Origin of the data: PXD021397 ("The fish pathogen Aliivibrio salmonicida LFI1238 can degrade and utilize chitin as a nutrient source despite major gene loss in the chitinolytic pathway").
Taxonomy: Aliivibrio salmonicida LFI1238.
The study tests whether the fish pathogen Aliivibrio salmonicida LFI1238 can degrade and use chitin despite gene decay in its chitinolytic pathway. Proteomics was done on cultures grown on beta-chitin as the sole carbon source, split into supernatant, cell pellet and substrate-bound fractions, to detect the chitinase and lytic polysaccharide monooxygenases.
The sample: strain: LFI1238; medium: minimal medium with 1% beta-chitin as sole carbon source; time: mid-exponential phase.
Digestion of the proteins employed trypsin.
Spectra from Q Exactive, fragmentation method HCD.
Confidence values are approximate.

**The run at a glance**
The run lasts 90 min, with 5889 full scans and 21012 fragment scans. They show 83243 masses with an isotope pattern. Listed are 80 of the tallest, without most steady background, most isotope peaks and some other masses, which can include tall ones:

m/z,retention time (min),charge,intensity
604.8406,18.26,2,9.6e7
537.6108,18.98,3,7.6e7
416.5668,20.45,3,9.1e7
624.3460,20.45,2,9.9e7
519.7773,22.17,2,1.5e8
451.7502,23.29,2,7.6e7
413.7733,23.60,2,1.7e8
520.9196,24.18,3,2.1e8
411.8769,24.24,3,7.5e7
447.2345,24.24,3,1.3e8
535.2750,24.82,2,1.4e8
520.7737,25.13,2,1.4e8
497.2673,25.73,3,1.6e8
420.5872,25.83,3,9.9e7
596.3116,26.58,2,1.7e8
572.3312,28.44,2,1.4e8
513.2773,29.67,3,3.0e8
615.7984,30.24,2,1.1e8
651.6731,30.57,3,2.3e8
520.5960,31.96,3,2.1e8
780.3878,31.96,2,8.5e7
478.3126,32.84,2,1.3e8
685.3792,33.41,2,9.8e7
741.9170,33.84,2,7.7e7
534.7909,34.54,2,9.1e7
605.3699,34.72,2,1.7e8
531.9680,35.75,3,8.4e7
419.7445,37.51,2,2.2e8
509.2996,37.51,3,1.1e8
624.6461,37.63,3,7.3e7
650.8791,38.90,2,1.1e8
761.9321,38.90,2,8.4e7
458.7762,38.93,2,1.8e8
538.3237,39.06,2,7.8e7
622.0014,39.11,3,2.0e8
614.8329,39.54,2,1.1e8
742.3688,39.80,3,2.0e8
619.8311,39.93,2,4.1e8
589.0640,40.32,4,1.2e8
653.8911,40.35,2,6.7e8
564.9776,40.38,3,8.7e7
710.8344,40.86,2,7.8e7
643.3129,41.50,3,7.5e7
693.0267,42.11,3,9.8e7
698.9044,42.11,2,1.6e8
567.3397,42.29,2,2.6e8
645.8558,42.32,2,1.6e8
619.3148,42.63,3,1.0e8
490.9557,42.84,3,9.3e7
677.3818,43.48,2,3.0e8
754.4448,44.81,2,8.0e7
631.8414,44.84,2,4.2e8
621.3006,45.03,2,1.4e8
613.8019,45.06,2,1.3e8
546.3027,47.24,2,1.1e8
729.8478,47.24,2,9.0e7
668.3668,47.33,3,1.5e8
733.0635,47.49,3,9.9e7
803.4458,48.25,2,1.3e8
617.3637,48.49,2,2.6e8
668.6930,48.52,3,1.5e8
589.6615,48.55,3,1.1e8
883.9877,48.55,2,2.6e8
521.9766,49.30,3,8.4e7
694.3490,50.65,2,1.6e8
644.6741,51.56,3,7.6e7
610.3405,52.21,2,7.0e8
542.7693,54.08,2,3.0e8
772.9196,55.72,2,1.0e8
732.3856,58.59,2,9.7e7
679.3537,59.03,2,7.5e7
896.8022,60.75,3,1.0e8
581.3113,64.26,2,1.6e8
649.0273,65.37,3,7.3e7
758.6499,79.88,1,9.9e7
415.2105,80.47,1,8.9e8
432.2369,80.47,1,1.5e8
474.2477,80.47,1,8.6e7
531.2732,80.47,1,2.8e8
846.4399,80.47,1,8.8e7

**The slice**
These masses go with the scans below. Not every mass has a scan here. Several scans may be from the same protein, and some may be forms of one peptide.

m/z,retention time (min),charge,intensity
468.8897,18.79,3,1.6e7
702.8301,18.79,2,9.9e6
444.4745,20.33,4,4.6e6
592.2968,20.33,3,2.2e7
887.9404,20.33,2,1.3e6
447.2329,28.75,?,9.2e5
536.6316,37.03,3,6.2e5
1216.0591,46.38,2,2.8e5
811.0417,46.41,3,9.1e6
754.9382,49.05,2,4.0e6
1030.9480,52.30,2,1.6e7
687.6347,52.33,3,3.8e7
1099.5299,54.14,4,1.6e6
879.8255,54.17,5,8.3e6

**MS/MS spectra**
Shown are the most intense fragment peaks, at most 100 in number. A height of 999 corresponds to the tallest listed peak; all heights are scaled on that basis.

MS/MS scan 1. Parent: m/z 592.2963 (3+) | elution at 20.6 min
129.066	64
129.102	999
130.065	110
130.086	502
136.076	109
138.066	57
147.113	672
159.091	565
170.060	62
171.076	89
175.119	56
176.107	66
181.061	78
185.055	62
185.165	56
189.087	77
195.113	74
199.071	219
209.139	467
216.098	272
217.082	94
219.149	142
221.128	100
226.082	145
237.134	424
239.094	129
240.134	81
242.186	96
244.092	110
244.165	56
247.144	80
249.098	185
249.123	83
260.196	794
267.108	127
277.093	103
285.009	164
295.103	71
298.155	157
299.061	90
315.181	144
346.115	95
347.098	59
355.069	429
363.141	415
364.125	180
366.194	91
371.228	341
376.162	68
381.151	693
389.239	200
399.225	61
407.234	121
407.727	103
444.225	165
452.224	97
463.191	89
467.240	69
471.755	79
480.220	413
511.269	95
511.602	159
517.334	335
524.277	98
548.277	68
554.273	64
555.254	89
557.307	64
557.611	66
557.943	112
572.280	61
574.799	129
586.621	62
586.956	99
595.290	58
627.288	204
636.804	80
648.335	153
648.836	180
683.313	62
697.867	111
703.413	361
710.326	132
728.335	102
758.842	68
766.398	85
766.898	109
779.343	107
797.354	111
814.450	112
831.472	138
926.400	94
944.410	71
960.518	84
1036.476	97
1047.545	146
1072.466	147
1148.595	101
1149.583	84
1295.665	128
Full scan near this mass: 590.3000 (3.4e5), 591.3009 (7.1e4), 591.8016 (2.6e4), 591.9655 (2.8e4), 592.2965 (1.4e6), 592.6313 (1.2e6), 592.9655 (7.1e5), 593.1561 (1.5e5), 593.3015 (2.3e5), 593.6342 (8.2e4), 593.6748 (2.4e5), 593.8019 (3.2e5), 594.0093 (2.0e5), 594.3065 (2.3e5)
Peptide matches:
1. NEHVFTSEQWKEIK, probability 99%
From: Exported protein (VSAL_II0968, B6ESN1)
Identified fragments: 129.102: y1-H2O, 130.086: y1-NH3, 147.113: y1, 159.091: imm. W, 171.076: internal-TS-H2O, 189.087: internal-TS, 199.071: internal-SE-H2O, 209.139: internal-HV-CO, 216.098: a2, 217.082: internal-SE, 219.149: internal-VF-CO, 221.128: internal-FT-CO, 226.082: b2-H2O, 237.134: internal-HV, 242.186: y2-H2O, 244.092: b2, 247.144: internal-VF, 249.098: internal-EH-H2O, 249.123: internal-FT, 260.196: y2, 267.108: internal-EH, 315.181: internal-WK, 363.141: b3-H2O, 364.125: b3-NH3, 371.228: y3-H2O, 381.151: b3, 389.239: y3, 407.234: y6-H2O 2+, 407.727: y6-NH3 2+, 444.225: internal-WKE, 452.224: a4, 463.191: b4-NH3, 471.755: y7-H2O 2+, 480.220: b4, 511.269: y12 3+, 511.602: y12 3+ isotope, 517.334: y4, 524.277: y8 2+, 557.307: internal-WKEI, 572.280: internal-EQWK, 574.799: y9 2+, 586.621: parent-NH3 3+, 586.956: parent-NH3 3+ isotope, 627.288: b5, 648.335: y10 2+, 648.836: y10 2+ isotope, 697.867: y11 2+, 703.413: y5, 710.326: b6-H2O, 728.335: b6, 766.398: y12 2+, 766.898: y12 2+ isotope, 797.354: b7-H2O, 814.450: y6-NH3, 831.472: y6, 926.400: b8-H2O, 944.410: b8, 960.518: y7, 1047.545: y8, 1072.466: b9, 1148.595: y9, 1295.665: y10

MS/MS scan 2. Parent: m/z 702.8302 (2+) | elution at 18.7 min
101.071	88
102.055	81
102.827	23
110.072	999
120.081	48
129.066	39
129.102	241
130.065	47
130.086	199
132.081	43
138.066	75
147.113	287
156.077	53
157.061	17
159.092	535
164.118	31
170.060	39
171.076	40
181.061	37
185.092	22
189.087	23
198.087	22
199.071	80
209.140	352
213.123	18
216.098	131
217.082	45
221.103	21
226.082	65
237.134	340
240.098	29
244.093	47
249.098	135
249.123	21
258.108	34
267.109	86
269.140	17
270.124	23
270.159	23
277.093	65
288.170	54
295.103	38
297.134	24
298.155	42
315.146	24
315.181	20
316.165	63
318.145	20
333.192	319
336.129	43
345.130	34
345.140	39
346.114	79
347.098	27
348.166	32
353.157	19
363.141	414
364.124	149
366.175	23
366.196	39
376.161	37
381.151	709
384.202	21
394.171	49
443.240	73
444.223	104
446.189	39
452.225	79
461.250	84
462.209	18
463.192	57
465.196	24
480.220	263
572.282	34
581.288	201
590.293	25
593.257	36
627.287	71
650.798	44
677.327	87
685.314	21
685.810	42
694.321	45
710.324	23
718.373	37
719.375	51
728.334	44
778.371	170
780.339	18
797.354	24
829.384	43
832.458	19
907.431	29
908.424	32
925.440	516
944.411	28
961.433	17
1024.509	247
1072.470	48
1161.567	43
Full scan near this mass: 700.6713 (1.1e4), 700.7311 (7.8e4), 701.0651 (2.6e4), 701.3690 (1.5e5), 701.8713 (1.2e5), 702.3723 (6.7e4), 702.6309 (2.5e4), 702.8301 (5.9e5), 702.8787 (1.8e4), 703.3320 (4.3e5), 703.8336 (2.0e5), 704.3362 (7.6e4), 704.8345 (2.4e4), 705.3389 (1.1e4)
Against scan 1, this peptide measures about 370.22 Da lighter. Shared peaks include scan 1's b2, b3, b4, b5, b6, b8, b9 and y1. Shifted by that mass: scan 1's y5 to 333.192 (y2 here), y6 to 461.250 (y3 here), y7 to 590.293 (y4 here), y8 to 677.327 (y5 here), y9 to 778.371 (y6 here).
Peptide matches:
1. NEHVFTSEQWK, probability 99%
From: Exported protein (VSAL_II0968, B6ESN1)
Identified fragments: 101.071: imm. Q, 102.055: imm. E, 110.072: imm. H, 120.081: imm. F, 129.102: y1-H2O, 130.086: y1-NH3, 147.113: y1, 159.092: imm. W, 171.076: internal-TS-H2O, 189.087: internal-TS, 199.071: internal-SE-H2O, 209.140: internal-HV-CO, 216.098: a2, 217.082: internal-SE, 226.082: b2-H2O, 237.134: internal-HV, 240.098: internal-EQ-H2O, 244.093: b2, 249.098: internal-EH-H2O, 249.123: internal-FT, 258.108: internal-EQ, 267.109: internal-EH, 315.146: internal-QW, 315.181: y2-H2O, 316.165: y2-NH3, 333.192: y2, 345.140: internal-SEQ, 348.166: internal-EHV-H2O, 353.157: a3, 363.141: b3-H2O, 364.124: b3-NH3, 366.175: internal-EHV, 381.151: b3, 384.202: internal-HVF, 443.240: y3-H2O, 444.223: y3-NH3, 446.189: internal-TSEQ, 452.225: a4, 461.250: y3, 462.209: b4-H2O, 463.192: b4-NH3, 465.196: internal-FTSE, 480.220: b4, 572.282: y4-H2O, 581.288: y9 2+, 590.293: y4, 627.287: b5, 677.327: y5, 694.321: parent-NH3 2+, 710.324: b6-H2O, 728.334: b6, 778.371: y6, 797.354: b7-H2O, 907.431: y7-H2O, 925.440: y7, 944.411: b8, 1024.509: y8, 1072.470: b9, 1161.567: y9

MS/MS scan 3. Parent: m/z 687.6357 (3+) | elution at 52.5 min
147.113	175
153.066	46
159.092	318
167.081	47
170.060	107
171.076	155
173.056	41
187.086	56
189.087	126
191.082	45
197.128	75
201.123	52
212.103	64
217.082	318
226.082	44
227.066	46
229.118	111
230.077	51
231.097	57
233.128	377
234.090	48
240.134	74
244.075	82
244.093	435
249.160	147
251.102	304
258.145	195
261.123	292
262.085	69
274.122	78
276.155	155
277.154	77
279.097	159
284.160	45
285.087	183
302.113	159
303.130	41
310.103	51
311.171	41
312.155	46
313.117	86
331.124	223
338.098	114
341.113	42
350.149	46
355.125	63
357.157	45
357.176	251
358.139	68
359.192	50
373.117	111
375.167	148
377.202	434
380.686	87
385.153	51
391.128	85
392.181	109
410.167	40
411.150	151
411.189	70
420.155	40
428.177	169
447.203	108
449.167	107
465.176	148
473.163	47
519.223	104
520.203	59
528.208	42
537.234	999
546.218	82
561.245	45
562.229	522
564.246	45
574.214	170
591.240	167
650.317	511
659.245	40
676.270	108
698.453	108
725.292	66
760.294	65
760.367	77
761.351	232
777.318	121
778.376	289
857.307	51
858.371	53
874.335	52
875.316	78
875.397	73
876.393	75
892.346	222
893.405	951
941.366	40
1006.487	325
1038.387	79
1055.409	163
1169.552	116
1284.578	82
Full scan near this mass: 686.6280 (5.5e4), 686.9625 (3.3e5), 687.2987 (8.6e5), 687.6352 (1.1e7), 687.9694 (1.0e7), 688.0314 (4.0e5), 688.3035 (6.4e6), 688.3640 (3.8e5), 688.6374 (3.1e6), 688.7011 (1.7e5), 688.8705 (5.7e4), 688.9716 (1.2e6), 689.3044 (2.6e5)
Peptide matches:
1. TDNPYWDYLDQIC(+57.02)TEK, probability 99%
From: Exported protein (VSAL_II0968, B6ESN1)
Identified fragments: 147.113: y1, 159.092: imm. W, 189.087: a2, 201.123: internal-LD-CO, 212.103: internal-NP, 217.082: b2, 229.118: internal-LD, 230.077: internal-DN, 231.097: internal-TE, 233.128: internal-PY-CO, 234.090: internal-C(+57.02)T-CO, 244.075: internal-C(+57.02)T-H2O, 244.093: internal-DQ, 249.160: internal-YL-CO, 251.102: internal-DY-CO, 258.145: y2-H2O, 261.123: internal-PY, 262.085: internal-C(+57.02)T, 274.122: internal-IC(+57.02), 276.155: y2, 277.154: internal-YL, 279.097: internal-DY, 302.113: internal-WD, 303.130: a3, 313.117: b3-H2O, 331.124: b3, 350.149: internal-YW, 357.176: internal-LDQ, 359.192: y3-H2O, 373.117: internal-C(+57.02)TE-H2O, 375.167: internal-NPY, 377.202: y3, 380.686: y6-H2O 2+, 391.128: internal-C(+57.02)TE, 392.181: internal-DYL, 410.167: b4-H2O, 411.150: b4-NH3, 428.177: b4, 447.203: y7 2+, 465.176: internal-YWD, 519.223: y4-H2O, 520.203: y4-NH3, 537.234: y4, 561.245: internal-NPYW, 562.229: internal-PYWD, 574.214: b5-NH3, 591.240: b5, 650.317: y5, 725.292: internal-PYWDY, 760.294: b6-NH3, 760.367: y6-H2O, 761.351: y6-NH3, 777.318: b6, 778.376: y6, 874.335: b7-H2O, 875.316: b7-NH3, 875.397: y7-H2O, 892.346: b7, 893.405: y7, 1006.487: y8, 1038.387: b8-NH3, 1055.409: b8, 1169.552: y9, 1284.578: y10

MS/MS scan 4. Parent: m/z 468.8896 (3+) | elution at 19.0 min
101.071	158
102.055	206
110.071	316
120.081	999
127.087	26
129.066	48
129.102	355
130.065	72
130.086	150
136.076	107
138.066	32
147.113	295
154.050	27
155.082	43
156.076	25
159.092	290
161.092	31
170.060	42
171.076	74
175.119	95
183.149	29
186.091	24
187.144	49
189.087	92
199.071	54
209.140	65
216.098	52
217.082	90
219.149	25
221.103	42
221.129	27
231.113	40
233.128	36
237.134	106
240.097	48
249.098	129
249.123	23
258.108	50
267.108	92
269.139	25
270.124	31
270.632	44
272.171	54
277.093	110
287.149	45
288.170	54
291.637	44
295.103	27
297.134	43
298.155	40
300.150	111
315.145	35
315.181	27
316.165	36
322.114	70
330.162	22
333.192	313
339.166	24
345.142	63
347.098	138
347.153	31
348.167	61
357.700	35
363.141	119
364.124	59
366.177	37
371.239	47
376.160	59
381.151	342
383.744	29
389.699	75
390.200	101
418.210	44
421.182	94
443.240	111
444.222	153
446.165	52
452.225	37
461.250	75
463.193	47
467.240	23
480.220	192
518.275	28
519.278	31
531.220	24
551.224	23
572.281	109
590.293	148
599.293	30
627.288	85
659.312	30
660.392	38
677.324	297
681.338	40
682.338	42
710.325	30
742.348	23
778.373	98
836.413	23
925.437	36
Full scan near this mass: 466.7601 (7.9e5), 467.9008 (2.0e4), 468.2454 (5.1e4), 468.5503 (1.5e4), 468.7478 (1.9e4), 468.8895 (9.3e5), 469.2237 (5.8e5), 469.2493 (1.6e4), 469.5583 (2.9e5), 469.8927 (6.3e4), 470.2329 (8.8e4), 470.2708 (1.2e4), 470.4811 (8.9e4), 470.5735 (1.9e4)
The same neutral mass as scan 2, in a different charge state and at about the same time. Shared peaks include that scan's b5, y1, y2, y3, y4, y5, y6 and y7.
Peptide matches:
1. NEHVFTSEQWK, probability 99%
From: Exported protein (VSAL_II0968, B6ESN1)
Identified fragments: 101.071: imm. Q, 102.055: imm. E, 110.071: imm. H, 120.081: imm. F, 129.102: y1-H2O, 130.086: y1-NH3, 147.113: y1, 159.092: imm. W, 161.092: internal-TS-CO, 171.076: internal-TS-H2O, 189.087: internal-TS, 199.071: internal-SE-H2O, 209.140: internal-HV-CO, 216.098: a2, 217.082: internal-SE, 221.129: internal-FT-CO, 231.113: internal-FT-H2O, 237.134: internal-HV, 240.097: internal-EQ-H2O, 249.098: internal-EH-H2O, 249.123: internal-FT, 258.108: internal-EQ, 267.108: internal-EH, 287.149: internal-QW-CO, 315.145: internal-QW, 315.181: y2-H2O, 316.165: y2-NH3, 330.162: y5-H2O 2+, 333.192: y2, 339.166: y5 2+, 345.142: internal-SEQ, 348.167: internal-EHV-H2O, 363.141: b3-H2O, 364.124: b3-NH3, 366.177: internal-EHV, 381.151: b3, 443.240: y3-H2O, 444.222: y3-NH3, 452.225: a4, 461.250: y3, 463.193: b4-NH3, 480.220: b4, 531.220: internal-SEQW, 572.281: y4-H2O, 590.293: y4, 599.293: a5, 627.288: b5, 659.312: y5-H2O, 677.324: y5, 710.325: b6-H2O, 778.373: y6, 925.437: y7

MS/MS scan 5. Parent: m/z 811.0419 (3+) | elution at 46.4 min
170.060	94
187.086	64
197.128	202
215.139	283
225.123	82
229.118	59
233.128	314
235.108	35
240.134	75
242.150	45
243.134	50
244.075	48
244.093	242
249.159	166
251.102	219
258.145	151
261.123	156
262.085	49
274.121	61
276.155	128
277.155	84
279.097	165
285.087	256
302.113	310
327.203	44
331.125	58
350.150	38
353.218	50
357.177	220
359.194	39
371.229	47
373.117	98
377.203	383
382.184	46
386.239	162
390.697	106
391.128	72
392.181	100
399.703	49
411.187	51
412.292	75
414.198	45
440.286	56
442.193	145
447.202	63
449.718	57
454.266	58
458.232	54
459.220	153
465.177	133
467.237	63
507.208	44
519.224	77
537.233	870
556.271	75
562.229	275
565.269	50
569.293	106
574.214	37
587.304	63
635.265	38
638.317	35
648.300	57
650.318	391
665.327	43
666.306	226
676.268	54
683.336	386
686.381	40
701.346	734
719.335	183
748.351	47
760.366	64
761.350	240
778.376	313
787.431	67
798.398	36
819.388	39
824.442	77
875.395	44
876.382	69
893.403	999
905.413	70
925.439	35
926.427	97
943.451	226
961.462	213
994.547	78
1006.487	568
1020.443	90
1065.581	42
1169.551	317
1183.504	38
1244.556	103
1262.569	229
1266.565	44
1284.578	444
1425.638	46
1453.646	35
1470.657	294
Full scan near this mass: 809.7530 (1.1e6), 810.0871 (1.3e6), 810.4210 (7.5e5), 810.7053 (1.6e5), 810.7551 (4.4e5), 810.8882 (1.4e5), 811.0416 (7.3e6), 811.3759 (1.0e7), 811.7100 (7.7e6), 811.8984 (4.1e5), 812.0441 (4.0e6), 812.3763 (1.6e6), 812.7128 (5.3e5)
Against scan 3, the neutral mass is about 370.22 Da heavier. Shared peaks include scan 3's y4, y5, y6, y7, y7 2+, y8, y9 and y10. Moved by the same mass: that scan's b2 to 587.304 (b5 here), b3 to 701.346 (b6 here), b4 to 798.398 (b7 here), b5 to 961.462 (b8 here), b7 to 1262.569 (b10 here).
Peptide matches:
1. EIKTDNPYWDYLDQIC(+57.02)TEK, probability 99%
From: Exported protein (VSAL_II0968, B6ESN1)
Identified fragments: 215.139: a2, 225.123: b2-H2O, 229.118: internal-LD, 233.128: internal-PY-CO, 242.150: internal-QI, 243.134: b2, 244.075: internal-C(+57.02)T-H2O, 244.093: internal-DQ, 249.159: internal-YL-CO, 251.102: internal-DY-CO, 258.145: y2-H2O, 261.123: internal-PY, 262.085: internal-C(+57.02)T, 274.121: internal-IC(+57.02), 276.155: y2, 277.155: internal-YL, 279.097: internal-DY, 302.113: internal-WD, 331.125: internal-TDN, 350.150: internal-YW, 353.218: b3-H2O, 357.177: internal-LDQ, 359.194: y3-H2O, 371.229: b3, 373.117: internal-C(+57.02)TE-H2O, 377.203: y3, 390.697: b7-H2O 2+, 391.128: internal-C(+57.02)TE, 392.181: internal-DYL, 399.703: b7 2+, 447.202: y7 2+, 454.266: b4-H2O, 459.220: internal-KTDN, 465.177: internal-YWD, 507.208: internal-DYLD, 519.224: y4-H2O, 537.233: y4, 562.229: internal-PYWD, 565.269: b9-H2O 2+, 569.293: b5-H2O, 587.304: b5, 650.318: y5, 683.336: b6-H2O, 701.346: b6, 760.366: y6-H2O, 761.350: y6-NH3, 778.376: y6, 798.398: b7, 875.395: y7-H2O, 876.382: y7-NH3, 893.403: y7, 943.451: b8-H2O, 961.462: b8, 1006.487: y8, 1169.551: y9, 1244.556: b10-H2O, 1262.569: b10, 1266.565: y10-H2O, 1284.578: y10, 1425.638: b11, 1470.657: y11
Another precursor seems to contribute: VGLGIPGM(+15.99)EDAETGALLTSNVPAAK [z=3] - 327.203: b4, 386.239: y4, 440.286: b5, 686.381: y7, 787.431: y8

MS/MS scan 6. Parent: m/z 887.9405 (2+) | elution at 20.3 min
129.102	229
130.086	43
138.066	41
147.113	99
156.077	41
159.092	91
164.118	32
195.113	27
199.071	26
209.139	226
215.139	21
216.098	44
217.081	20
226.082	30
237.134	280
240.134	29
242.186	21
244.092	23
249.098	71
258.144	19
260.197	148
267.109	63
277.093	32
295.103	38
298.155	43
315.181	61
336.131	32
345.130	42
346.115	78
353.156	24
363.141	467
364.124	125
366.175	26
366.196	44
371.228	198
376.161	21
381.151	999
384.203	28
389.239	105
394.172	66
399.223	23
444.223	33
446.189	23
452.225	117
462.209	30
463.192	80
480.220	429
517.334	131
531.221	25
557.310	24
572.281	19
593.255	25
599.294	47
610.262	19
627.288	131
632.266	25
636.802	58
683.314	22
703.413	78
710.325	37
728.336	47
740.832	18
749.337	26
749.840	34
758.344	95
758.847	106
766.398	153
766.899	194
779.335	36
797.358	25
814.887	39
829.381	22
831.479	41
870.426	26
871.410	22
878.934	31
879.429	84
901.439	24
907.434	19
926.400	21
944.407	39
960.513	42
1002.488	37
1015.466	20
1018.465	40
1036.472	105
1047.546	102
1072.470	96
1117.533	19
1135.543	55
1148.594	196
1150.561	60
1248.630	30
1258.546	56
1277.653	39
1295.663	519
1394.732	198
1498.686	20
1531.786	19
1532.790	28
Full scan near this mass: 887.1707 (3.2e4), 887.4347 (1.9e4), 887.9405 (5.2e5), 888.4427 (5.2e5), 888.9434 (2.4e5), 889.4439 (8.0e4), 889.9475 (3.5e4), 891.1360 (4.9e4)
Same neutral mass as scan 1, in a different charge state and at about the same time. The peaks in common include scan 1's y4, y5, y6, y7, y8, y9, y10 and y12 2+.
Peptide matches:
1. NEHVFTSEQWKEIK, probability 99%
From: Exported protein (VSAL_II0968, B6ESN1)
Identified fragments: 129.102: y1-H2O, 130.086: y1-NH3, 147.113: y1, 159.092: imm. W, 199.071: internal-SE-H2O, 209.139: internal-HV-CO, 216.098: a2, 217.081: internal-SE, 226.082: b2-H2O, 237.134: internal-HV, 240.134: internal-KE-H2O, 242.186: y2-H2O, 244.092: b2, 249.098: internal-EH-H2O, 258.144: internal-KE, 260.197: y2, 267.109: internal-EH, 315.181: internal-WK, 353.156: a3, 363.141: b3-H2O, 364.124: b3-NH3, 366.175: internal-EHV, 371.228: y3-H2O, 381.151: b3, 384.203: internal-HVF, 389.239: y3, 444.223: internal-WKE, 446.189: internal-TSEQ, 452.225: a4, 462.209: b4-H2O, 463.192: b4-NH3, 480.220: b4, 517.334: y4, 531.221: internal-SEQW, 557.310: internal-WKEI, 572.281: internal-EQWK, 599.294: a5, 610.262: b5-NH3, 627.288: b5, 703.413: y5, 710.325: b6-H2O, 728.336: b6, 749.337: b12-H2O 2+, 749.840: b12-NH3 2+, 758.344: b12 2+, 758.847: b12 2+ isotope, 766.398: y12 2+, 766.899: y12 2+ isotope, 797.358: b7-H2O, 814.887: b13 2+, 831.479: y6, 878.934: parent-H2O 2+, 879.429: parent-NH3 2+, 926.400: b8-H2O, 944.407: b8, 960.513: y7, 1047.546: y8, 1072.470: b9, 1148.594: y9, 1258.546: b10, 1277.653: y10-H2O, 1295.663: y10, 1394.732: y11, 1531.786: y12, 1532.790: y12 isotope

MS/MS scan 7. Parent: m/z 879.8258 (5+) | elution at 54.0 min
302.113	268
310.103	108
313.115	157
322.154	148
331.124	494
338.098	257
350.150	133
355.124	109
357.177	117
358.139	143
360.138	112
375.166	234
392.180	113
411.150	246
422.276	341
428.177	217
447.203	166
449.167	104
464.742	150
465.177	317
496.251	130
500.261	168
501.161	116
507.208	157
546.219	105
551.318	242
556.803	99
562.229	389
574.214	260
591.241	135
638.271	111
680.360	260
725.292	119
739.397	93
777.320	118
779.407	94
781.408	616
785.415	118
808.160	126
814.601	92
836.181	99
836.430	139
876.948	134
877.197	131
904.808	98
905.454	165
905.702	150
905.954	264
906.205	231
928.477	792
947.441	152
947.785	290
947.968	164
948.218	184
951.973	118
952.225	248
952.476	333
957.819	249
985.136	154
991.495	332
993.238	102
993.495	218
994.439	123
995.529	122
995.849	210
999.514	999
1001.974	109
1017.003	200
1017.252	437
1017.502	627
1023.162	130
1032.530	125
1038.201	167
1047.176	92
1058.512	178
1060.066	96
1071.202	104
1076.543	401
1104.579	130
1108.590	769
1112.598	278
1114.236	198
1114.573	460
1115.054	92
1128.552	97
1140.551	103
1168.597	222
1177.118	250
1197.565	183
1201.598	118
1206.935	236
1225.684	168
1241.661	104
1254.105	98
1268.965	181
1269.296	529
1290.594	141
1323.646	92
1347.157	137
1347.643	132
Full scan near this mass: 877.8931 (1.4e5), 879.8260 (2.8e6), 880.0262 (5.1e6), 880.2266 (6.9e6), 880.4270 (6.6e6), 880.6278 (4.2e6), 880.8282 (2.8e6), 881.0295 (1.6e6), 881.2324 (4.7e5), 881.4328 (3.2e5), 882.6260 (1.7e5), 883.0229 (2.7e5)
Against scan 3, the neutral mass is about 2334.21 Da heavier. Shared peaks include that scan's b3, b4, b5 and b6.
Peptide matches:
1. TDNPYWDYLDQIC(+57.02)TEKHPGSRPPNVADIIAFTEEFKK, probability 99%
From: Exported protein (VSAL_II0968, B6ESN1)
Identified fragments: 302.113: internal-WD, 313.115: b3-H2O, 322.154: internal-YW-CO, 331.124: b3, 350.150: internal-YW, 357.177: internal-LDQ, 360.138: internal-TEE, 375.166: internal-NPY, 392.180: internal-DYL, 411.150: b4-NH3, 422.276: y3, 428.177: b4, 447.203: internal-PYW, 464.742: y7 2+, 465.177: internal-YWD, 496.251: internal-TEKH, 500.261: y8 2+, 507.208: internal-DYLD, 551.318: y4, 556.803: y9 2+, 562.229: internal-PYWD, 574.214: b5-NH3, 591.241: b5, 680.360: y5, 725.292: internal-PYWDY, 739.397: y20 3+, 777.320: b6, 781.408: y6, 928.477: y7, 957.819: y25 3+, 999.514: y8, 1038.201: y27 3+, 1060.066: y19 2+, 1076.543: y28 3+, 1108.590: y20 2+, 1112.598: y9, 1114.236: y29 3+, 1114.573: y29 3+ isotope, 1168.597: y30 3+, 1177.118: y21 2+, 1206.935: y31 3+, 1225.684: y10, 1268.965: y32 3+, 1269.296: y32 3+ isotope

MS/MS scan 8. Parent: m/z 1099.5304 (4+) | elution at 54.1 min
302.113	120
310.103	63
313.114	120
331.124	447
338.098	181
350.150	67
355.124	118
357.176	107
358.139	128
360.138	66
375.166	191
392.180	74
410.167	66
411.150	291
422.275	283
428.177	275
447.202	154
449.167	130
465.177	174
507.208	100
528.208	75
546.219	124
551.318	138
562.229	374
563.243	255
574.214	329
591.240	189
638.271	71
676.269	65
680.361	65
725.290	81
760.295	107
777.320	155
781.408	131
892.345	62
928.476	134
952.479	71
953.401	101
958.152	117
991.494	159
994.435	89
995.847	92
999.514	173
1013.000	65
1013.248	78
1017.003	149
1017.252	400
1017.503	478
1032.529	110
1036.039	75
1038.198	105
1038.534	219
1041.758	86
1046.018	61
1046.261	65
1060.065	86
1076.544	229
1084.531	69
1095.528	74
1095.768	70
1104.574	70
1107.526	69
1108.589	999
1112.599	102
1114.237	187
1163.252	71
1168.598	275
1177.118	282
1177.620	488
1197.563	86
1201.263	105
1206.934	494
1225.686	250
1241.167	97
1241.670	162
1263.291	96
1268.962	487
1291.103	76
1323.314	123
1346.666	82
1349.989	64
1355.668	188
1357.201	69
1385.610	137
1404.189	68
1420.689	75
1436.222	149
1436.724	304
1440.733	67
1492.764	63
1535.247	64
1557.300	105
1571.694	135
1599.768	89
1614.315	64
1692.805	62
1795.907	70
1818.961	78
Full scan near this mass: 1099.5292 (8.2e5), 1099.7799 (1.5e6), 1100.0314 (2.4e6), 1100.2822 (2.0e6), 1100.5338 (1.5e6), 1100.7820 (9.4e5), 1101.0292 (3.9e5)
The same neutral mass as scan 7, at another charge and at about the same time. Recurring here: that scan's y20 2+, y21 2+, y27 3+, y28 3+, y29 3+, y30 3+, y31 3+ and y32 3+.
Peptide matches:
1. TDNPYWDYLDQIC(+57.02)TEKHPGSRPPNVADIIAFTEEFKK, probability 99%
From: Exported protein (VSAL_II0968, B6ESN1)
Identified fragments: 302.113: internal-WD, 313.114: b3-H2O, 331.124: b3, 350.150: internal-YW, 357.176: internal-LDQ, 360.138: internal-TEE, 375.166: internal-NPY, 392.180: internal-DYL, 410.167: b4-H2O, 411.150: b4-NH3, 422.275: y3, 428.177: b4, 447.202: internal-PYW, 465.177: internal-YWD, 507.208: internal-DYLD, 551.318: y4, 562.229: internal-PYWD, 563.243: a5, 574.214: b5-NH3, 591.240: b5, 680.361: y5, 725.290: internal-PYWDY, 760.295: b6-NH3, 777.320: b6, 781.408: y6, 892.345: b7, 928.476: y7, 999.514: y8, 1017.003: y34 4+, 1017.252: y34 4+ isotope, 1017.503: y34 4+ 2nd isotope, 1038.198: y27 3+, 1038.534: y27 3+ isotope, 1060.065: y19 2+, 1076.544: y28 3+, 1108.589: y20 2+, 1112.599: y9, 1114.237: y29 3+, 1168.598: y30 3+, 1177.118: y21 2+, 1177.620: y21 2+ isotope, 1206.934: y31 3+, 1225.686: y10, 1241.167: y22 2+, 1241.670: y22 2+ isotope, 1268.962: y32 3+, 1323.314: y33 3+, 1355.668: y34 3+, 1436.222: y25 2+, 1436.724: y25 2+ isotope, 1492.764: y26 2+, 1614.315: y28 2+, 1818.961: y16

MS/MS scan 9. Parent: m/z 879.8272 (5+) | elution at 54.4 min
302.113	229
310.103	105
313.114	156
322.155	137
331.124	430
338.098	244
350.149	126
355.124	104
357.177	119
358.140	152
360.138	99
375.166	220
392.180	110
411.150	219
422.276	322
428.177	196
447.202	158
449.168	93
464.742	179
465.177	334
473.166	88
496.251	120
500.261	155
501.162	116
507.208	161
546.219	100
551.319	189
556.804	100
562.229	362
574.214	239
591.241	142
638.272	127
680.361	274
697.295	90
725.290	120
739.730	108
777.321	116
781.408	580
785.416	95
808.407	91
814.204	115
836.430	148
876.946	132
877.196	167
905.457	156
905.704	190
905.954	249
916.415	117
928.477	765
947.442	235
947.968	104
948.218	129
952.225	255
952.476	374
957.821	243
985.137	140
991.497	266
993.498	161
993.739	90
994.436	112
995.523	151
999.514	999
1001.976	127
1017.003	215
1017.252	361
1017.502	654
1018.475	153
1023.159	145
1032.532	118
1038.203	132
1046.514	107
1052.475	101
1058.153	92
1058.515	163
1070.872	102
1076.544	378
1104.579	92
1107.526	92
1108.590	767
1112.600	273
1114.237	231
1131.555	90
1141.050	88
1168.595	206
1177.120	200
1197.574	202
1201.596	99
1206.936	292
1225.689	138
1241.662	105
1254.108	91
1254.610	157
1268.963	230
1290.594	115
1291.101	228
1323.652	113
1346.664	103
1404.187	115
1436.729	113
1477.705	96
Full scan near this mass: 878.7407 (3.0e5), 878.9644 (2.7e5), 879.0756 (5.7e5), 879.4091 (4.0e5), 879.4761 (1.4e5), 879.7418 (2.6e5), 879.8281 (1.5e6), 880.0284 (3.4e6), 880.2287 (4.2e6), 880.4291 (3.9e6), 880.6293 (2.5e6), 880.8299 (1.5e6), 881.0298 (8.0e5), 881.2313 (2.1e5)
Same precursor as scan 7 and at about the same time. Shared peaks include that scan's y21 2+, y25 3+, y27 3+, y28 3+, y29 3+, y30 3+, y31 3+ and y32 3+.
Peptide matches:
1. TDNPYWDYLDQIC(+57.02)TEKHPGSRPPNVADIIAFTEEFKK, probability 99%
From: Exported protein (VSAL_II0968, B6ESN1)
Identified fragments: 302.113: internal-WD, 313.114: b3-H2O, 322.155: internal-YW-CO, 331.124: b3, 350.149: internal-YW, 357.177: internal-LDQ, 360.138: internal-TEE, 375.166: internal-NPY, 392.180: internal-DYL, 411.150: b4-NH3, 422.276: y3, 428.177: b4, 447.202: internal-PYW, 464.742: y7 2+, 465.177: internal-YWD, 496.251: internal-TEKH, 500.261: y8 2+, 507.208: internal-DYLD, 551.319: y4, 556.804: y9 2+, 562.229: internal-PYWD, 574.214: b5-NH3, 591.241: b5, 680.361: y5, 725.290: internal-PYWDY, 777.321: b6, 781.408: y6, 928.477: y7, 957.821: y25 3+, 995.523: y26 3+, 999.514: y8, 1038.203: y27 3+, 1076.544: y28 3+, 1108.590: y20 2+, 1112.600: y9, 1114.237: y29 3+, 1168.595: y30 3+, 1177.120: y21 2+, 1206.936: y31 3+, 1225.689: y10, 1268.963: y32 3+

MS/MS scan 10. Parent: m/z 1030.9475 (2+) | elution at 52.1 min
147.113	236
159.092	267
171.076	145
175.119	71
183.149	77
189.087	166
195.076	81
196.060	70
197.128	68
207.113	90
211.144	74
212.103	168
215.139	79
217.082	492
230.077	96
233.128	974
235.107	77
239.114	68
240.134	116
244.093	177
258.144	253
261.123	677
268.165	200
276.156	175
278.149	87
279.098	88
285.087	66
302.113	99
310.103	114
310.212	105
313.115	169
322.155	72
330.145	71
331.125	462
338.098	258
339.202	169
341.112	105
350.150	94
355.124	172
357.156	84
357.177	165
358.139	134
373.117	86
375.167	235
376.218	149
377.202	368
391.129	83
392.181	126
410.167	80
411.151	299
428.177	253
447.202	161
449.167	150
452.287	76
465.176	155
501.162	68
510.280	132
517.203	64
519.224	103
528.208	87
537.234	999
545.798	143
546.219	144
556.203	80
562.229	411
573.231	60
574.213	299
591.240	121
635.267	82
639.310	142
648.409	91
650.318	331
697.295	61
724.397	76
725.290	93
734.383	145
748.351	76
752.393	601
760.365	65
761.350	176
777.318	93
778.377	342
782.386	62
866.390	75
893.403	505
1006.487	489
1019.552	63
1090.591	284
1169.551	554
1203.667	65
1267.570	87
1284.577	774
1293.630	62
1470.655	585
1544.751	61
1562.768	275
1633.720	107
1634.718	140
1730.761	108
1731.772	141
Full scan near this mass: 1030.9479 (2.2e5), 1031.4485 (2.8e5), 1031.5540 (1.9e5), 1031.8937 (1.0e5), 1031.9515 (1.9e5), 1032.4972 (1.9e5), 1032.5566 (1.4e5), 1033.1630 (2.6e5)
The same neutral mass as scan 3, in a different charge state and at about the same time. Recurring here: that scan's y3, y4, y5, y6, y7, y8, y9 and y10.
Peptide matches:
1. TDNPYWDYLDQIC(+57.02)TEK, probability 99%
From: Exported protein (VSAL_II0968, B6ESN1)
Identified fragments: 147.113: y1, 159.092: imm. W, 189.087: a2, 212.103: internal-NP, 217.082: b2, 230.077: internal-DN, 233.128: internal-PY-CO, 244.093: internal-DQ, 258.144: y2-H2O, 261.123: internal-PY, 276.156: y2, 279.098: internal-DY, 302.113: internal-WD, 313.115: b3-H2O, 322.155: internal-YW-CO, 331.125: b3, 350.150: internal-YW, 357.177: internal-LDQ, 373.117: internal-C(+57.02)TE-H2O, 375.167: internal-NPY, 377.202: y3, 391.129: internal-C(+57.02)TE, 392.181: internal-DYL, 410.167: b4-H2O, 411.151: b4-NH3, 428.177: b4, 447.202: internal-PYW, 465.176: internal-YWD, 517.203: internal-DQIC(+57.02), 519.224: y4-H2O, 537.234: y4, 562.229: internal-PYWD, 573.231: b5-H2O, 574.213: b5-NH3, 591.240: b5, 650.318: y5, 725.290: internal-PYWDY, 760.365: y6-H2O, 761.350: y6-NH3, 777.318: b6, 778.377: y6, 893.403: y7, 1006.487: y8, 1169.551: y9, 1284.577: y10, 1470.655: y11, 1633.720: y12, 1634.718: y12 isotope, 1730.761: y13, 1731.772: y13 isotope
Another precursor seems to contribute: HTVTEAIPLGAILTLPATGSESNSGSVITQK [z=3] - 239.114: b2, 376.218: y3, 639.310: b6, 752.393: b7, 1019.552: b10, 1090.591: b11, 1203.667: b12, 1293.630: y13, 1562.768: y16

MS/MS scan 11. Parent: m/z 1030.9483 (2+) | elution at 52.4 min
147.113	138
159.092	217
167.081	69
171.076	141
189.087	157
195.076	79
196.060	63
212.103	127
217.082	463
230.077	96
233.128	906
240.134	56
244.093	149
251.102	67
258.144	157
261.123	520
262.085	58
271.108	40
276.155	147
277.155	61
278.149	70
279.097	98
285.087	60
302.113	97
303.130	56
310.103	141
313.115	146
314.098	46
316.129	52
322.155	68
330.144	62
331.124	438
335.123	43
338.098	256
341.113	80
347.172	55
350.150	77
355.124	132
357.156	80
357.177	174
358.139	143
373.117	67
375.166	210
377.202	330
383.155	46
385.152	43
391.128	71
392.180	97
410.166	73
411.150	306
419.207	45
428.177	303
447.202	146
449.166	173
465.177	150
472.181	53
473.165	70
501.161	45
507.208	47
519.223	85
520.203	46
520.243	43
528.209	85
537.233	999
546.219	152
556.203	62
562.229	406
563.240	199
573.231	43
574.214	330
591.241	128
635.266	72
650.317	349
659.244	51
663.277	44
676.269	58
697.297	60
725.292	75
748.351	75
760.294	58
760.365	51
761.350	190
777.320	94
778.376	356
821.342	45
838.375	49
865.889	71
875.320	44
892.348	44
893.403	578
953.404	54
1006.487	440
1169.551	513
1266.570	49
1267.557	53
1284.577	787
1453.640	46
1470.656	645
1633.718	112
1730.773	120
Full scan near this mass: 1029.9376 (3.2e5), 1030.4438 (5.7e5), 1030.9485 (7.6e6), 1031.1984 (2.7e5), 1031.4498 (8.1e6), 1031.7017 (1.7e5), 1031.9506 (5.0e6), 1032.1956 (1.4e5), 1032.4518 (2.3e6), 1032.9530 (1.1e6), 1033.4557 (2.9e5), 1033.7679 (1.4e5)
Same precursor as scan 10 and at about the same time. Recurring here: that scan's y6, y7, y8, y9, y10, y11, y12 and y13.
Peptide matches:
1. TDNPYWDYLDQIC(+57.02)TEK, probability 99%
From: Exported protein (VSAL_II0968, B6ESN1)
Identified fragments: 147.113: y1, 159.092: imm. W, 189.087: a2, 212.103: internal-NP, 217.082: b2, 230.077: internal-DN, 233.128: internal-PY-CO, 244.093: internal-DQ, 251.102: internal-DY-CO, 258.144: y2-H2O, 261.123: internal-PY, 262.085: internal-C(+57.02)T, 276.155: y2, 277.155: internal-YL, 279.097: internal-DY, 302.113: internal-WD, 303.130: a3, 313.115: b3-H2O, 314.098: b3-NH3, 322.155: internal-YW-CO, 331.124: b3, 350.150: internal-YW, 357.177: internal-LDQ, 373.117: internal-C(+57.02)TE-H2O, 375.166: internal-NPY, 377.202: y3, 391.128: internal-C(+57.02)TE, 392.180: internal-DYL, 410.166: b4-H2O, 411.150: b4-NH3, 428.177: b4, 447.202: internal-PYW, 465.177: internal-YWD, 507.208: internal-DYLD, 519.223: y4-H2O, 520.203: y4-NH3, 520.243: internal-YLDQ, 537.233: y4, 562.229: internal-PYWD, 573.231: b5-H2O, 574.214: b5-NH3, 591.241: b5, 650.317: y5, 725.292: internal-PYWDY, 760.294: b6-NH3, 760.365: y6-H2O, 761.350: y6-NH3, 777.320: b6, 778.376: y6, 838.375: internal-PYWDYL, 865.889: y13 2+, 875.320: b7-NH3, 892.348: b7, 893.403: y7, 1006.487: y8, 1169.551: y9, 1266.570: y10-H2O, 1267.557: y10-NH3, 1284.577: y10, 1453.640: y11-NH3, 1470.656: y11, 1633.718: y12, 1730.773: y13

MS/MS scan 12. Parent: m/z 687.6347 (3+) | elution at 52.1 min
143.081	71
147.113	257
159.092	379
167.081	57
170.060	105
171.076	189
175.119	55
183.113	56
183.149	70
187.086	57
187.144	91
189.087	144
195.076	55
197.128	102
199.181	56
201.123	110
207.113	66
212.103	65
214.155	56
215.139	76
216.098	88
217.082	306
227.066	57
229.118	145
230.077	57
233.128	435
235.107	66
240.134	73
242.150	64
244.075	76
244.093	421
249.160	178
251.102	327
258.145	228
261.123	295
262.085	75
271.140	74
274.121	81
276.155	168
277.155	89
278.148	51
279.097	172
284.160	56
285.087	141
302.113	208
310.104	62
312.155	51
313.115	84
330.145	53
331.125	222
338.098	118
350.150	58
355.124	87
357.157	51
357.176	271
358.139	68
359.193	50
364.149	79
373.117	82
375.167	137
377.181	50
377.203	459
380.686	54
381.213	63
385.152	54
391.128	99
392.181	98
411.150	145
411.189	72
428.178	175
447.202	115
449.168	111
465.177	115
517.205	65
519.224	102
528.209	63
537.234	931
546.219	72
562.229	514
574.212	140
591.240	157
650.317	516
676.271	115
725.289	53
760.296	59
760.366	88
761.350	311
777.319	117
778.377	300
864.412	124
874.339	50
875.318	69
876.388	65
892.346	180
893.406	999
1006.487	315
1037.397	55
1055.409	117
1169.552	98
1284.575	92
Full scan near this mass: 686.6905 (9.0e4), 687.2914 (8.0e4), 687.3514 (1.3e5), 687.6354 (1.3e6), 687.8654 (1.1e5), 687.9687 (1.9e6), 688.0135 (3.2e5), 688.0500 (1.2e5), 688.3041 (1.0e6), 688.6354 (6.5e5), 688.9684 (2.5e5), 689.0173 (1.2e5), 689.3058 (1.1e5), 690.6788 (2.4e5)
The same neutral mass as scan 11, at another charge and at about the same time. The peaks in common include that scan's y3, y4, y5, y6, y7, y8, y9 and y10.
Peptide matches:
1. TDNPYWDYLDQIC(+57.02)TEK, probability 99%
From: Exported protein (VSAL_II0968, B6ESN1)
Identified fragments: 147.113: y1, 159.092: imm. W, 189.087: a2, 201.123: internal-LD-CO, 212.103: internal-NP, 214.155: internal-QI-CO, 216.098: internal-DQ-CO, 217.082: b2, 229.118: internal-LD, 230.077: internal-DN, 233.128: internal-PY-CO, 242.150: internal-QI, 244.075: internal-C(+57.02)T-H2O, 244.093: internal-DQ, 249.160: internal-YL-CO, 251.102: internal-DY-CO, 258.145: y2-H2O, 261.123: internal-PY, 262.085: internal-C(+57.02)T, 274.121: internal-IC(+57.02), 276.155: y2, 277.155: internal-YL, 279.097: internal-DY, 302.113: internal-WD, 313.115: b3-H2O, 331.125: b3, 350.150: internal-YW, 357.176: internal-LDQ, 359.193: y3-H2O, 373.117: internal-C(+57.02)TE-H2O, 375.167: internal-NPY, 377.203: y3, 380.686: y6-H2O 2+, 391.128: internal-C(+57.02)TE, 392.181: internal-DYL, 411.150: b4-NH3, 428.178: b4, 447.202: y7 2+, 465.177: internal-YWD, 517.205: internal-DQIC(+57.02), 519.224: y4-H2O, 537.234: y4, 562.229: internal-PYWD, 574.212: b5-NH3, 591.240: b5, 650.317: y5, 725.289: internal-PYWDY, 760.296: b6-NH3, 760.366: y6-H2O, 761.350: y6-NH3, 777.319: b6, 778.377: y6, 874.339: b7-H2O, 875.318: b7-NH3, 892.346: b7, 893.406: y7, 1006.487: y8, 1037.397: b8-H2O, 1055.409: b8, 1169.552: y9, 1284.575: y10

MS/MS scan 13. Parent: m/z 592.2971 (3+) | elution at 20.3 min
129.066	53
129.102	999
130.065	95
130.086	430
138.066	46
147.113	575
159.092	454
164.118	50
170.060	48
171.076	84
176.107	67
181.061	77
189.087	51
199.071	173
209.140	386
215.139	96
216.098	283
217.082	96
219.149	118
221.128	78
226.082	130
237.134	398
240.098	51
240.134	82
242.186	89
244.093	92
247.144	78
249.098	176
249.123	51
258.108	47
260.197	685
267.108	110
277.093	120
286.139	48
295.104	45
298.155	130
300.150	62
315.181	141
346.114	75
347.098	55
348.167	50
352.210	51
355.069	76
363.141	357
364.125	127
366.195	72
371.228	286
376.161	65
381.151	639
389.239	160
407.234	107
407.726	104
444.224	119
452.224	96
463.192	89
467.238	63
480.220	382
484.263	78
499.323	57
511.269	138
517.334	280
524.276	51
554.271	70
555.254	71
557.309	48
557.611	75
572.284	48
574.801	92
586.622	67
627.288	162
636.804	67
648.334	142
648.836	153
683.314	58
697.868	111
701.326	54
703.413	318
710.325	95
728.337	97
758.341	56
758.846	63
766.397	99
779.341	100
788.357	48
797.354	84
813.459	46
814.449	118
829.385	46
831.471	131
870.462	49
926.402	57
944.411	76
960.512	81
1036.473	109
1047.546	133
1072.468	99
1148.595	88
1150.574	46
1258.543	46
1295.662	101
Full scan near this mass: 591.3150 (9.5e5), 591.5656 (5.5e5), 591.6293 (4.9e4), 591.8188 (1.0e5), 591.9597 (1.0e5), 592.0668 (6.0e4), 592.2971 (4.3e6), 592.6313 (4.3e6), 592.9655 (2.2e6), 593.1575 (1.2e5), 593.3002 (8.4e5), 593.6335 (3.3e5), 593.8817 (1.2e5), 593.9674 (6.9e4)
Same precursor as scan 1 and at about the same time. The peaks in common include that scan's y8 2+, y9, y9 2+, y10, y10 2+, y11 2+, y12 2+ and y12 3+.
Peptide matches:
1. NEHVFTSEQWKEIK, probability 99%
From: Exported protein (VSAL_II0968, B6ESN1)
Identified fragments: 129.102: y1-H2O, 130.086: y1-NH3, 147.113: y1, 159.092: imm. W, 171.076: internal-TS-H2O, 189.087: internal-TS, 199.071: internal-SE-H2O, 209.140: internal-HV-CO, 216.098: a2, 217.082: internal-SE, 219.149: internal-VF-CO, 221.128: internal-FT-CO, 226.082: b2-H2O, 237.134: internal-HV, 240.098: internal-EQ-H2O, 242.186: y2-H2O, 244.093: b2, 247.144: internal-VF, 249.098: internal-EH-H2O, 249.123: internal-FT, 258.108: internal-EQ, 260.197: y2, 267.108: internal-EH, 315.181: internal-WK, 352.210: y5 2+, 363.141: b3-H2O, 364.125: b3-NH3, 371.228: y3-H2O, 381.151: b3, 389.239: y3, 407.234: y6-H2O 2+, 407.726: y6-NH3 2+, 444.224: internal-WKE, 452.224: a4, 463.192: b4-NH3, 480.220: b4, 499.323: y4-H2O, 511.269: y12 3+, 517.334: y4, 524.276: y8 2+, 557.309: internal-WKEI, 572.284: internal-EQWK, 574.801: y9 2+, 586.622: parent-NH3 3+, 627.288: b5, 648.334: y10 2+, 648.836: y10 2+ isotope, 697.868: y11 2+, 703.413: y5, 710.325: b6-H2O, 728.337: b6, 758.341: b12 2+, 758.846: b12 2+ isotope, 766.397: y12 2+, 797.354: b7-H2O, 813.459: y6-H2O, 814.449: y6-NH3, 831.471: y6, 926.402: b8-H2O, 944.411: b8, 960.512: y7, 1047.546: y8, 1072.468: b9, 1148.595: y9, 1258.543: b10, 1295.662: y10

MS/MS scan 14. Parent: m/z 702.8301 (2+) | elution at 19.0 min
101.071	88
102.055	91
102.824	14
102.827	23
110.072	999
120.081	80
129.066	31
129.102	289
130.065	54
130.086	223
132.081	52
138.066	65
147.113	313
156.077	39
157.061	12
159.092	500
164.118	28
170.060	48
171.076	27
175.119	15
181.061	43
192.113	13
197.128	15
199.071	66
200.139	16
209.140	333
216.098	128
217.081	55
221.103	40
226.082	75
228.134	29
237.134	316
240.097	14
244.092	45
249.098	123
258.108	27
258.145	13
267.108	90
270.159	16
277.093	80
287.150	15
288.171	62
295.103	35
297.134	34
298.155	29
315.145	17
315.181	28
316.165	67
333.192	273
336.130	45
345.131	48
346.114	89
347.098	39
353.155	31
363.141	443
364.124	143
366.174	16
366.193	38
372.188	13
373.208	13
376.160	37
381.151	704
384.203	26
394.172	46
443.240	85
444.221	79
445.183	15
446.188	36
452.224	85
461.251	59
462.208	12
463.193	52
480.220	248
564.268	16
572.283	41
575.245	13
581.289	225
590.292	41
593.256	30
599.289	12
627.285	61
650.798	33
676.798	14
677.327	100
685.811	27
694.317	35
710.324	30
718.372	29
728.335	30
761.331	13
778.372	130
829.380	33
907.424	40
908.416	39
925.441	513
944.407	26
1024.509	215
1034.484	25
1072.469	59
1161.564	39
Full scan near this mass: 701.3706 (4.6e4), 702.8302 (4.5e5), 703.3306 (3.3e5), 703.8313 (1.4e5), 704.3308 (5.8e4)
Same precursor as scan 2 and at about the same time. Recurring here: scan 2's y3, y4, y5, y6, y7, y8, y9 and y9 2+.
Peptide matches:
1. NEHVFTSEQWK, probability 99%
From: Exported protein (VSAL_II0968, B6ESN1)
Identified fragments: 101.071: imm. Q, 102.055: imm. E, 110.072: imm. H, 120.081: imm. F, 129.102: y1-H2O, 130.086: y1-NH3, 147.113: y1, 159.092: imm. W, 199.071: internal-SE-H2O, 209.140: internal-HV-CO, 216.098: a2, 217.081: internal-SE, 226.082: b2-H2O, 237.134: internal-HV, 240.097: internal-EQ-H2O, 244.092: b2, 249.098: internal-EH-H2O, 258.108: internal-EQ, 267.108: internal-EH, 287.150: internal-QW-CO, 315.145: internal-QW, 315.181: y2-H2O, 316.165: y2-NH3, 333.192: y2, 353.155: a3, 363.141: b3-H2O, 364.124: b3-NH3, 366.174: internal-EHV, 381.151: b3, 384.203: internal-HVF, 443.240: y3-H2O, 444.221: y3-NH3, 446.188: internal-TSEQ, 452.224: a4, 461.251: y3, 462.208: b4-H2O, 463.193: b4-NH3, 480.220: b4, 572.283: y4-H2O, 581.289: y9 2+, 590.292: y4, 599.289: a5, 627.285: b5, 677.327: y5, 694.317: parent-NH3 2+, 710.324: b6-H2O, 728.335: b6, 778.372: y6, 907.424: y7-H2O, 908.416: y7-NH3, 925.441: y7, 944.407: b8, 1024.509: y8, 1072.469: b9, 1161.564: y9

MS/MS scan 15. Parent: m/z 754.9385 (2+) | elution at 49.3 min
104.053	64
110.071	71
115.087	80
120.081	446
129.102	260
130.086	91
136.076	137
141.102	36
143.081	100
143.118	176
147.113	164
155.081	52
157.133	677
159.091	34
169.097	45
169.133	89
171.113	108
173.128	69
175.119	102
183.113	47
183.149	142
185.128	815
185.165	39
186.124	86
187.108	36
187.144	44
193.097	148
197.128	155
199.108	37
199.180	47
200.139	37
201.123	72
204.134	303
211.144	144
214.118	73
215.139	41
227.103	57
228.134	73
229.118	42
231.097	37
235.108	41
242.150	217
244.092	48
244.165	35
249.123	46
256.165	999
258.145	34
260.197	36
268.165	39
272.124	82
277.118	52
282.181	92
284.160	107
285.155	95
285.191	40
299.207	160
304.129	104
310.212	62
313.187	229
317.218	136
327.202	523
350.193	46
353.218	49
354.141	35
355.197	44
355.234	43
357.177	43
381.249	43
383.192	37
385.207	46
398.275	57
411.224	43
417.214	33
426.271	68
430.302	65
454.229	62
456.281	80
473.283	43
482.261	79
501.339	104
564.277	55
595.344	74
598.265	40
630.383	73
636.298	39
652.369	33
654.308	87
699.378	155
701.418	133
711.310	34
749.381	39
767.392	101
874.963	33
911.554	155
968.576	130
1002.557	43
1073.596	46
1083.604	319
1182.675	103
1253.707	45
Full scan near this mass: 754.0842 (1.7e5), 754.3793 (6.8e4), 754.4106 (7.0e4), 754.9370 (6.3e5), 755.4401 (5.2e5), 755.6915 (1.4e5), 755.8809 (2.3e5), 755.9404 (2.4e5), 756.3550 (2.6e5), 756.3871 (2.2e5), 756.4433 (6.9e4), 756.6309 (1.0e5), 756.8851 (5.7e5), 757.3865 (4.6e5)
Peptide matches: no peptide assigned

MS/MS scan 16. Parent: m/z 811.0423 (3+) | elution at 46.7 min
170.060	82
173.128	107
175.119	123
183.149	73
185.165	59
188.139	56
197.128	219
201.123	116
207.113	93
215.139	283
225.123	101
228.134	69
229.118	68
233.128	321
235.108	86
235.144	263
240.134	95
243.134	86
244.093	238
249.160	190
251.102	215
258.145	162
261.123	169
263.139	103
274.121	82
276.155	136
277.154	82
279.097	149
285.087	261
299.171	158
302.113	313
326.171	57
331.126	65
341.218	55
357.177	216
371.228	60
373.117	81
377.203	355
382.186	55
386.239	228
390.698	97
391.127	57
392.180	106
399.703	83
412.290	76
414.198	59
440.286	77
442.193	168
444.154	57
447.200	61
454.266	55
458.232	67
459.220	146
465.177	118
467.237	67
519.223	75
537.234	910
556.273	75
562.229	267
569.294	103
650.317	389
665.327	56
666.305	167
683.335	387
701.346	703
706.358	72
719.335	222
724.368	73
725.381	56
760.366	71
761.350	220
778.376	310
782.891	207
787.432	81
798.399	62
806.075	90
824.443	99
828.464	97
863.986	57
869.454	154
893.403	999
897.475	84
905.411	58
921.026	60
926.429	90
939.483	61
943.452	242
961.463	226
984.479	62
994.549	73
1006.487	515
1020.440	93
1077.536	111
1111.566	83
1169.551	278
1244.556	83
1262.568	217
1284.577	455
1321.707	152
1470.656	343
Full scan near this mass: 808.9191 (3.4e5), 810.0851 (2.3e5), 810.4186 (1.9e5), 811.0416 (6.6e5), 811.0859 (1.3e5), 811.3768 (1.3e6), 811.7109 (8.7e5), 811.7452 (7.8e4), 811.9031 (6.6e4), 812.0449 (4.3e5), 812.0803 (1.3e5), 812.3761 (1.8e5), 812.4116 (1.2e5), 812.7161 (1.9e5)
The same precursor as scan 5 and at about the same time. Recurring here: that scan's y5, y6, y7, y7 2+, y8, y9, y10 and y11.
Peptide matches:
1. EIKTDNPYWDYLDQIC(+57.02)TEK, probability 99%
From: Exported protein (VSAL_II0968, B6ESN1)
Identified fragments: 201.123: internal-LD-CO, 215.139: a2, 225.123: b2-H2O, 229.118: internal-LD, 233.128: internal-PY-CO, 243.134: b2, 244.093: internal-DQ, 249.160: internal-YL-CO, 251.102: internal-DY-CO, 258.145: y2-H2O, 261.123: internal-PY, 274.121: internal-IC(+57.02), 276.155: y2, 277.154: internal-YL, 279.097: internal-DY, 302.113: internal-WD, 331.126: internal-TDN, 357.177: internal-LDQ, 371.228: b3, 373.117: internal-C(+57.02)TE-H2O, 377.203: y3, 390.698: b7-H2O 2+, 391.127: internal-C(+57.02)TE, 392.180: internal-DYL, 399.703: b7 2+, 447.200: y7 2+, 454.266: b4-H2O, 459.220: internal-KTDN, 465.177: internal-YWD, 519.223: y4-H2O, 537.234: y4, 562.229: internal-PYWD, 569.294: b5-H2O, 650.317: y5, 683.335: b6-H2O, 701.346: b6, 760.366: y6-H2O, 761.350: y6-NH3, 778.376: y6, 798.399: b7, 893.403: y7, 943.452: b8-H2O, 961.463: b8, 1006.487: y8, 1169.551: y9, 1244.556: b10-H2O, 1262.568: b10, 1284.577: y10, 1470.656: y11

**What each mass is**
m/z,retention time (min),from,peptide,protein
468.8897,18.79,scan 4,NEHVFTSEQWK,Exported protein (B6ESN1)
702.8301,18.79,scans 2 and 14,NEHVFTSEQWK,Exported protein (B6ESN1)
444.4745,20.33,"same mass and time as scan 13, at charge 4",NEHVFTSEQWKEIK,Exported protein (B6ESN1)
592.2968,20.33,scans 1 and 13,NEHVFTSEQWKEIK,Exported protein (B6ESN1)
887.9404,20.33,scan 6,NEHVFTSEQWKEIK,Exported protein (B6ESN1)
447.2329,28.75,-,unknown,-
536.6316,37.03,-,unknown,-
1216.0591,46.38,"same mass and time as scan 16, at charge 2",EIKTDNPYWDYLDQIC(+57.02)TEK,Exported protein (B6ESN1)
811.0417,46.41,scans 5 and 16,EIKTDNPYWDYLDQIC(+57.02)TEK,Exported protein (B6ESN1)
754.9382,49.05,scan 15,unknown,-
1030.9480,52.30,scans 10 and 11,TDNPYWDYLDQIC(+57.02)TEK,Exported protein (B6ESN1)
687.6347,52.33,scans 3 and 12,TDNPYWDYLDQIC(+57.02)TEK,Exported protein (B6ESN1)
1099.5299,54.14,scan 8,TDNPYWDYLDQIC(+57.02)TEKHPGSRPPNVADIIAFTEEFKK,Exported protein (B6ESN1)
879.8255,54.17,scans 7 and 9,TDNPYWDYLDQIC(+57.02)TEKHPGSRPPNVADIIAFTEEFKK,Exported protein (B6ESN1)

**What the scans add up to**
- Scans 1, 2, 3, 4, 5, 6, 7, 8, 9, 10, 11, 12, 13, 14 and 16: 5 peptides of Exported protein (VSAL_II0968, B6ESN1). These scans cover residues 20-70 of its 174 residues.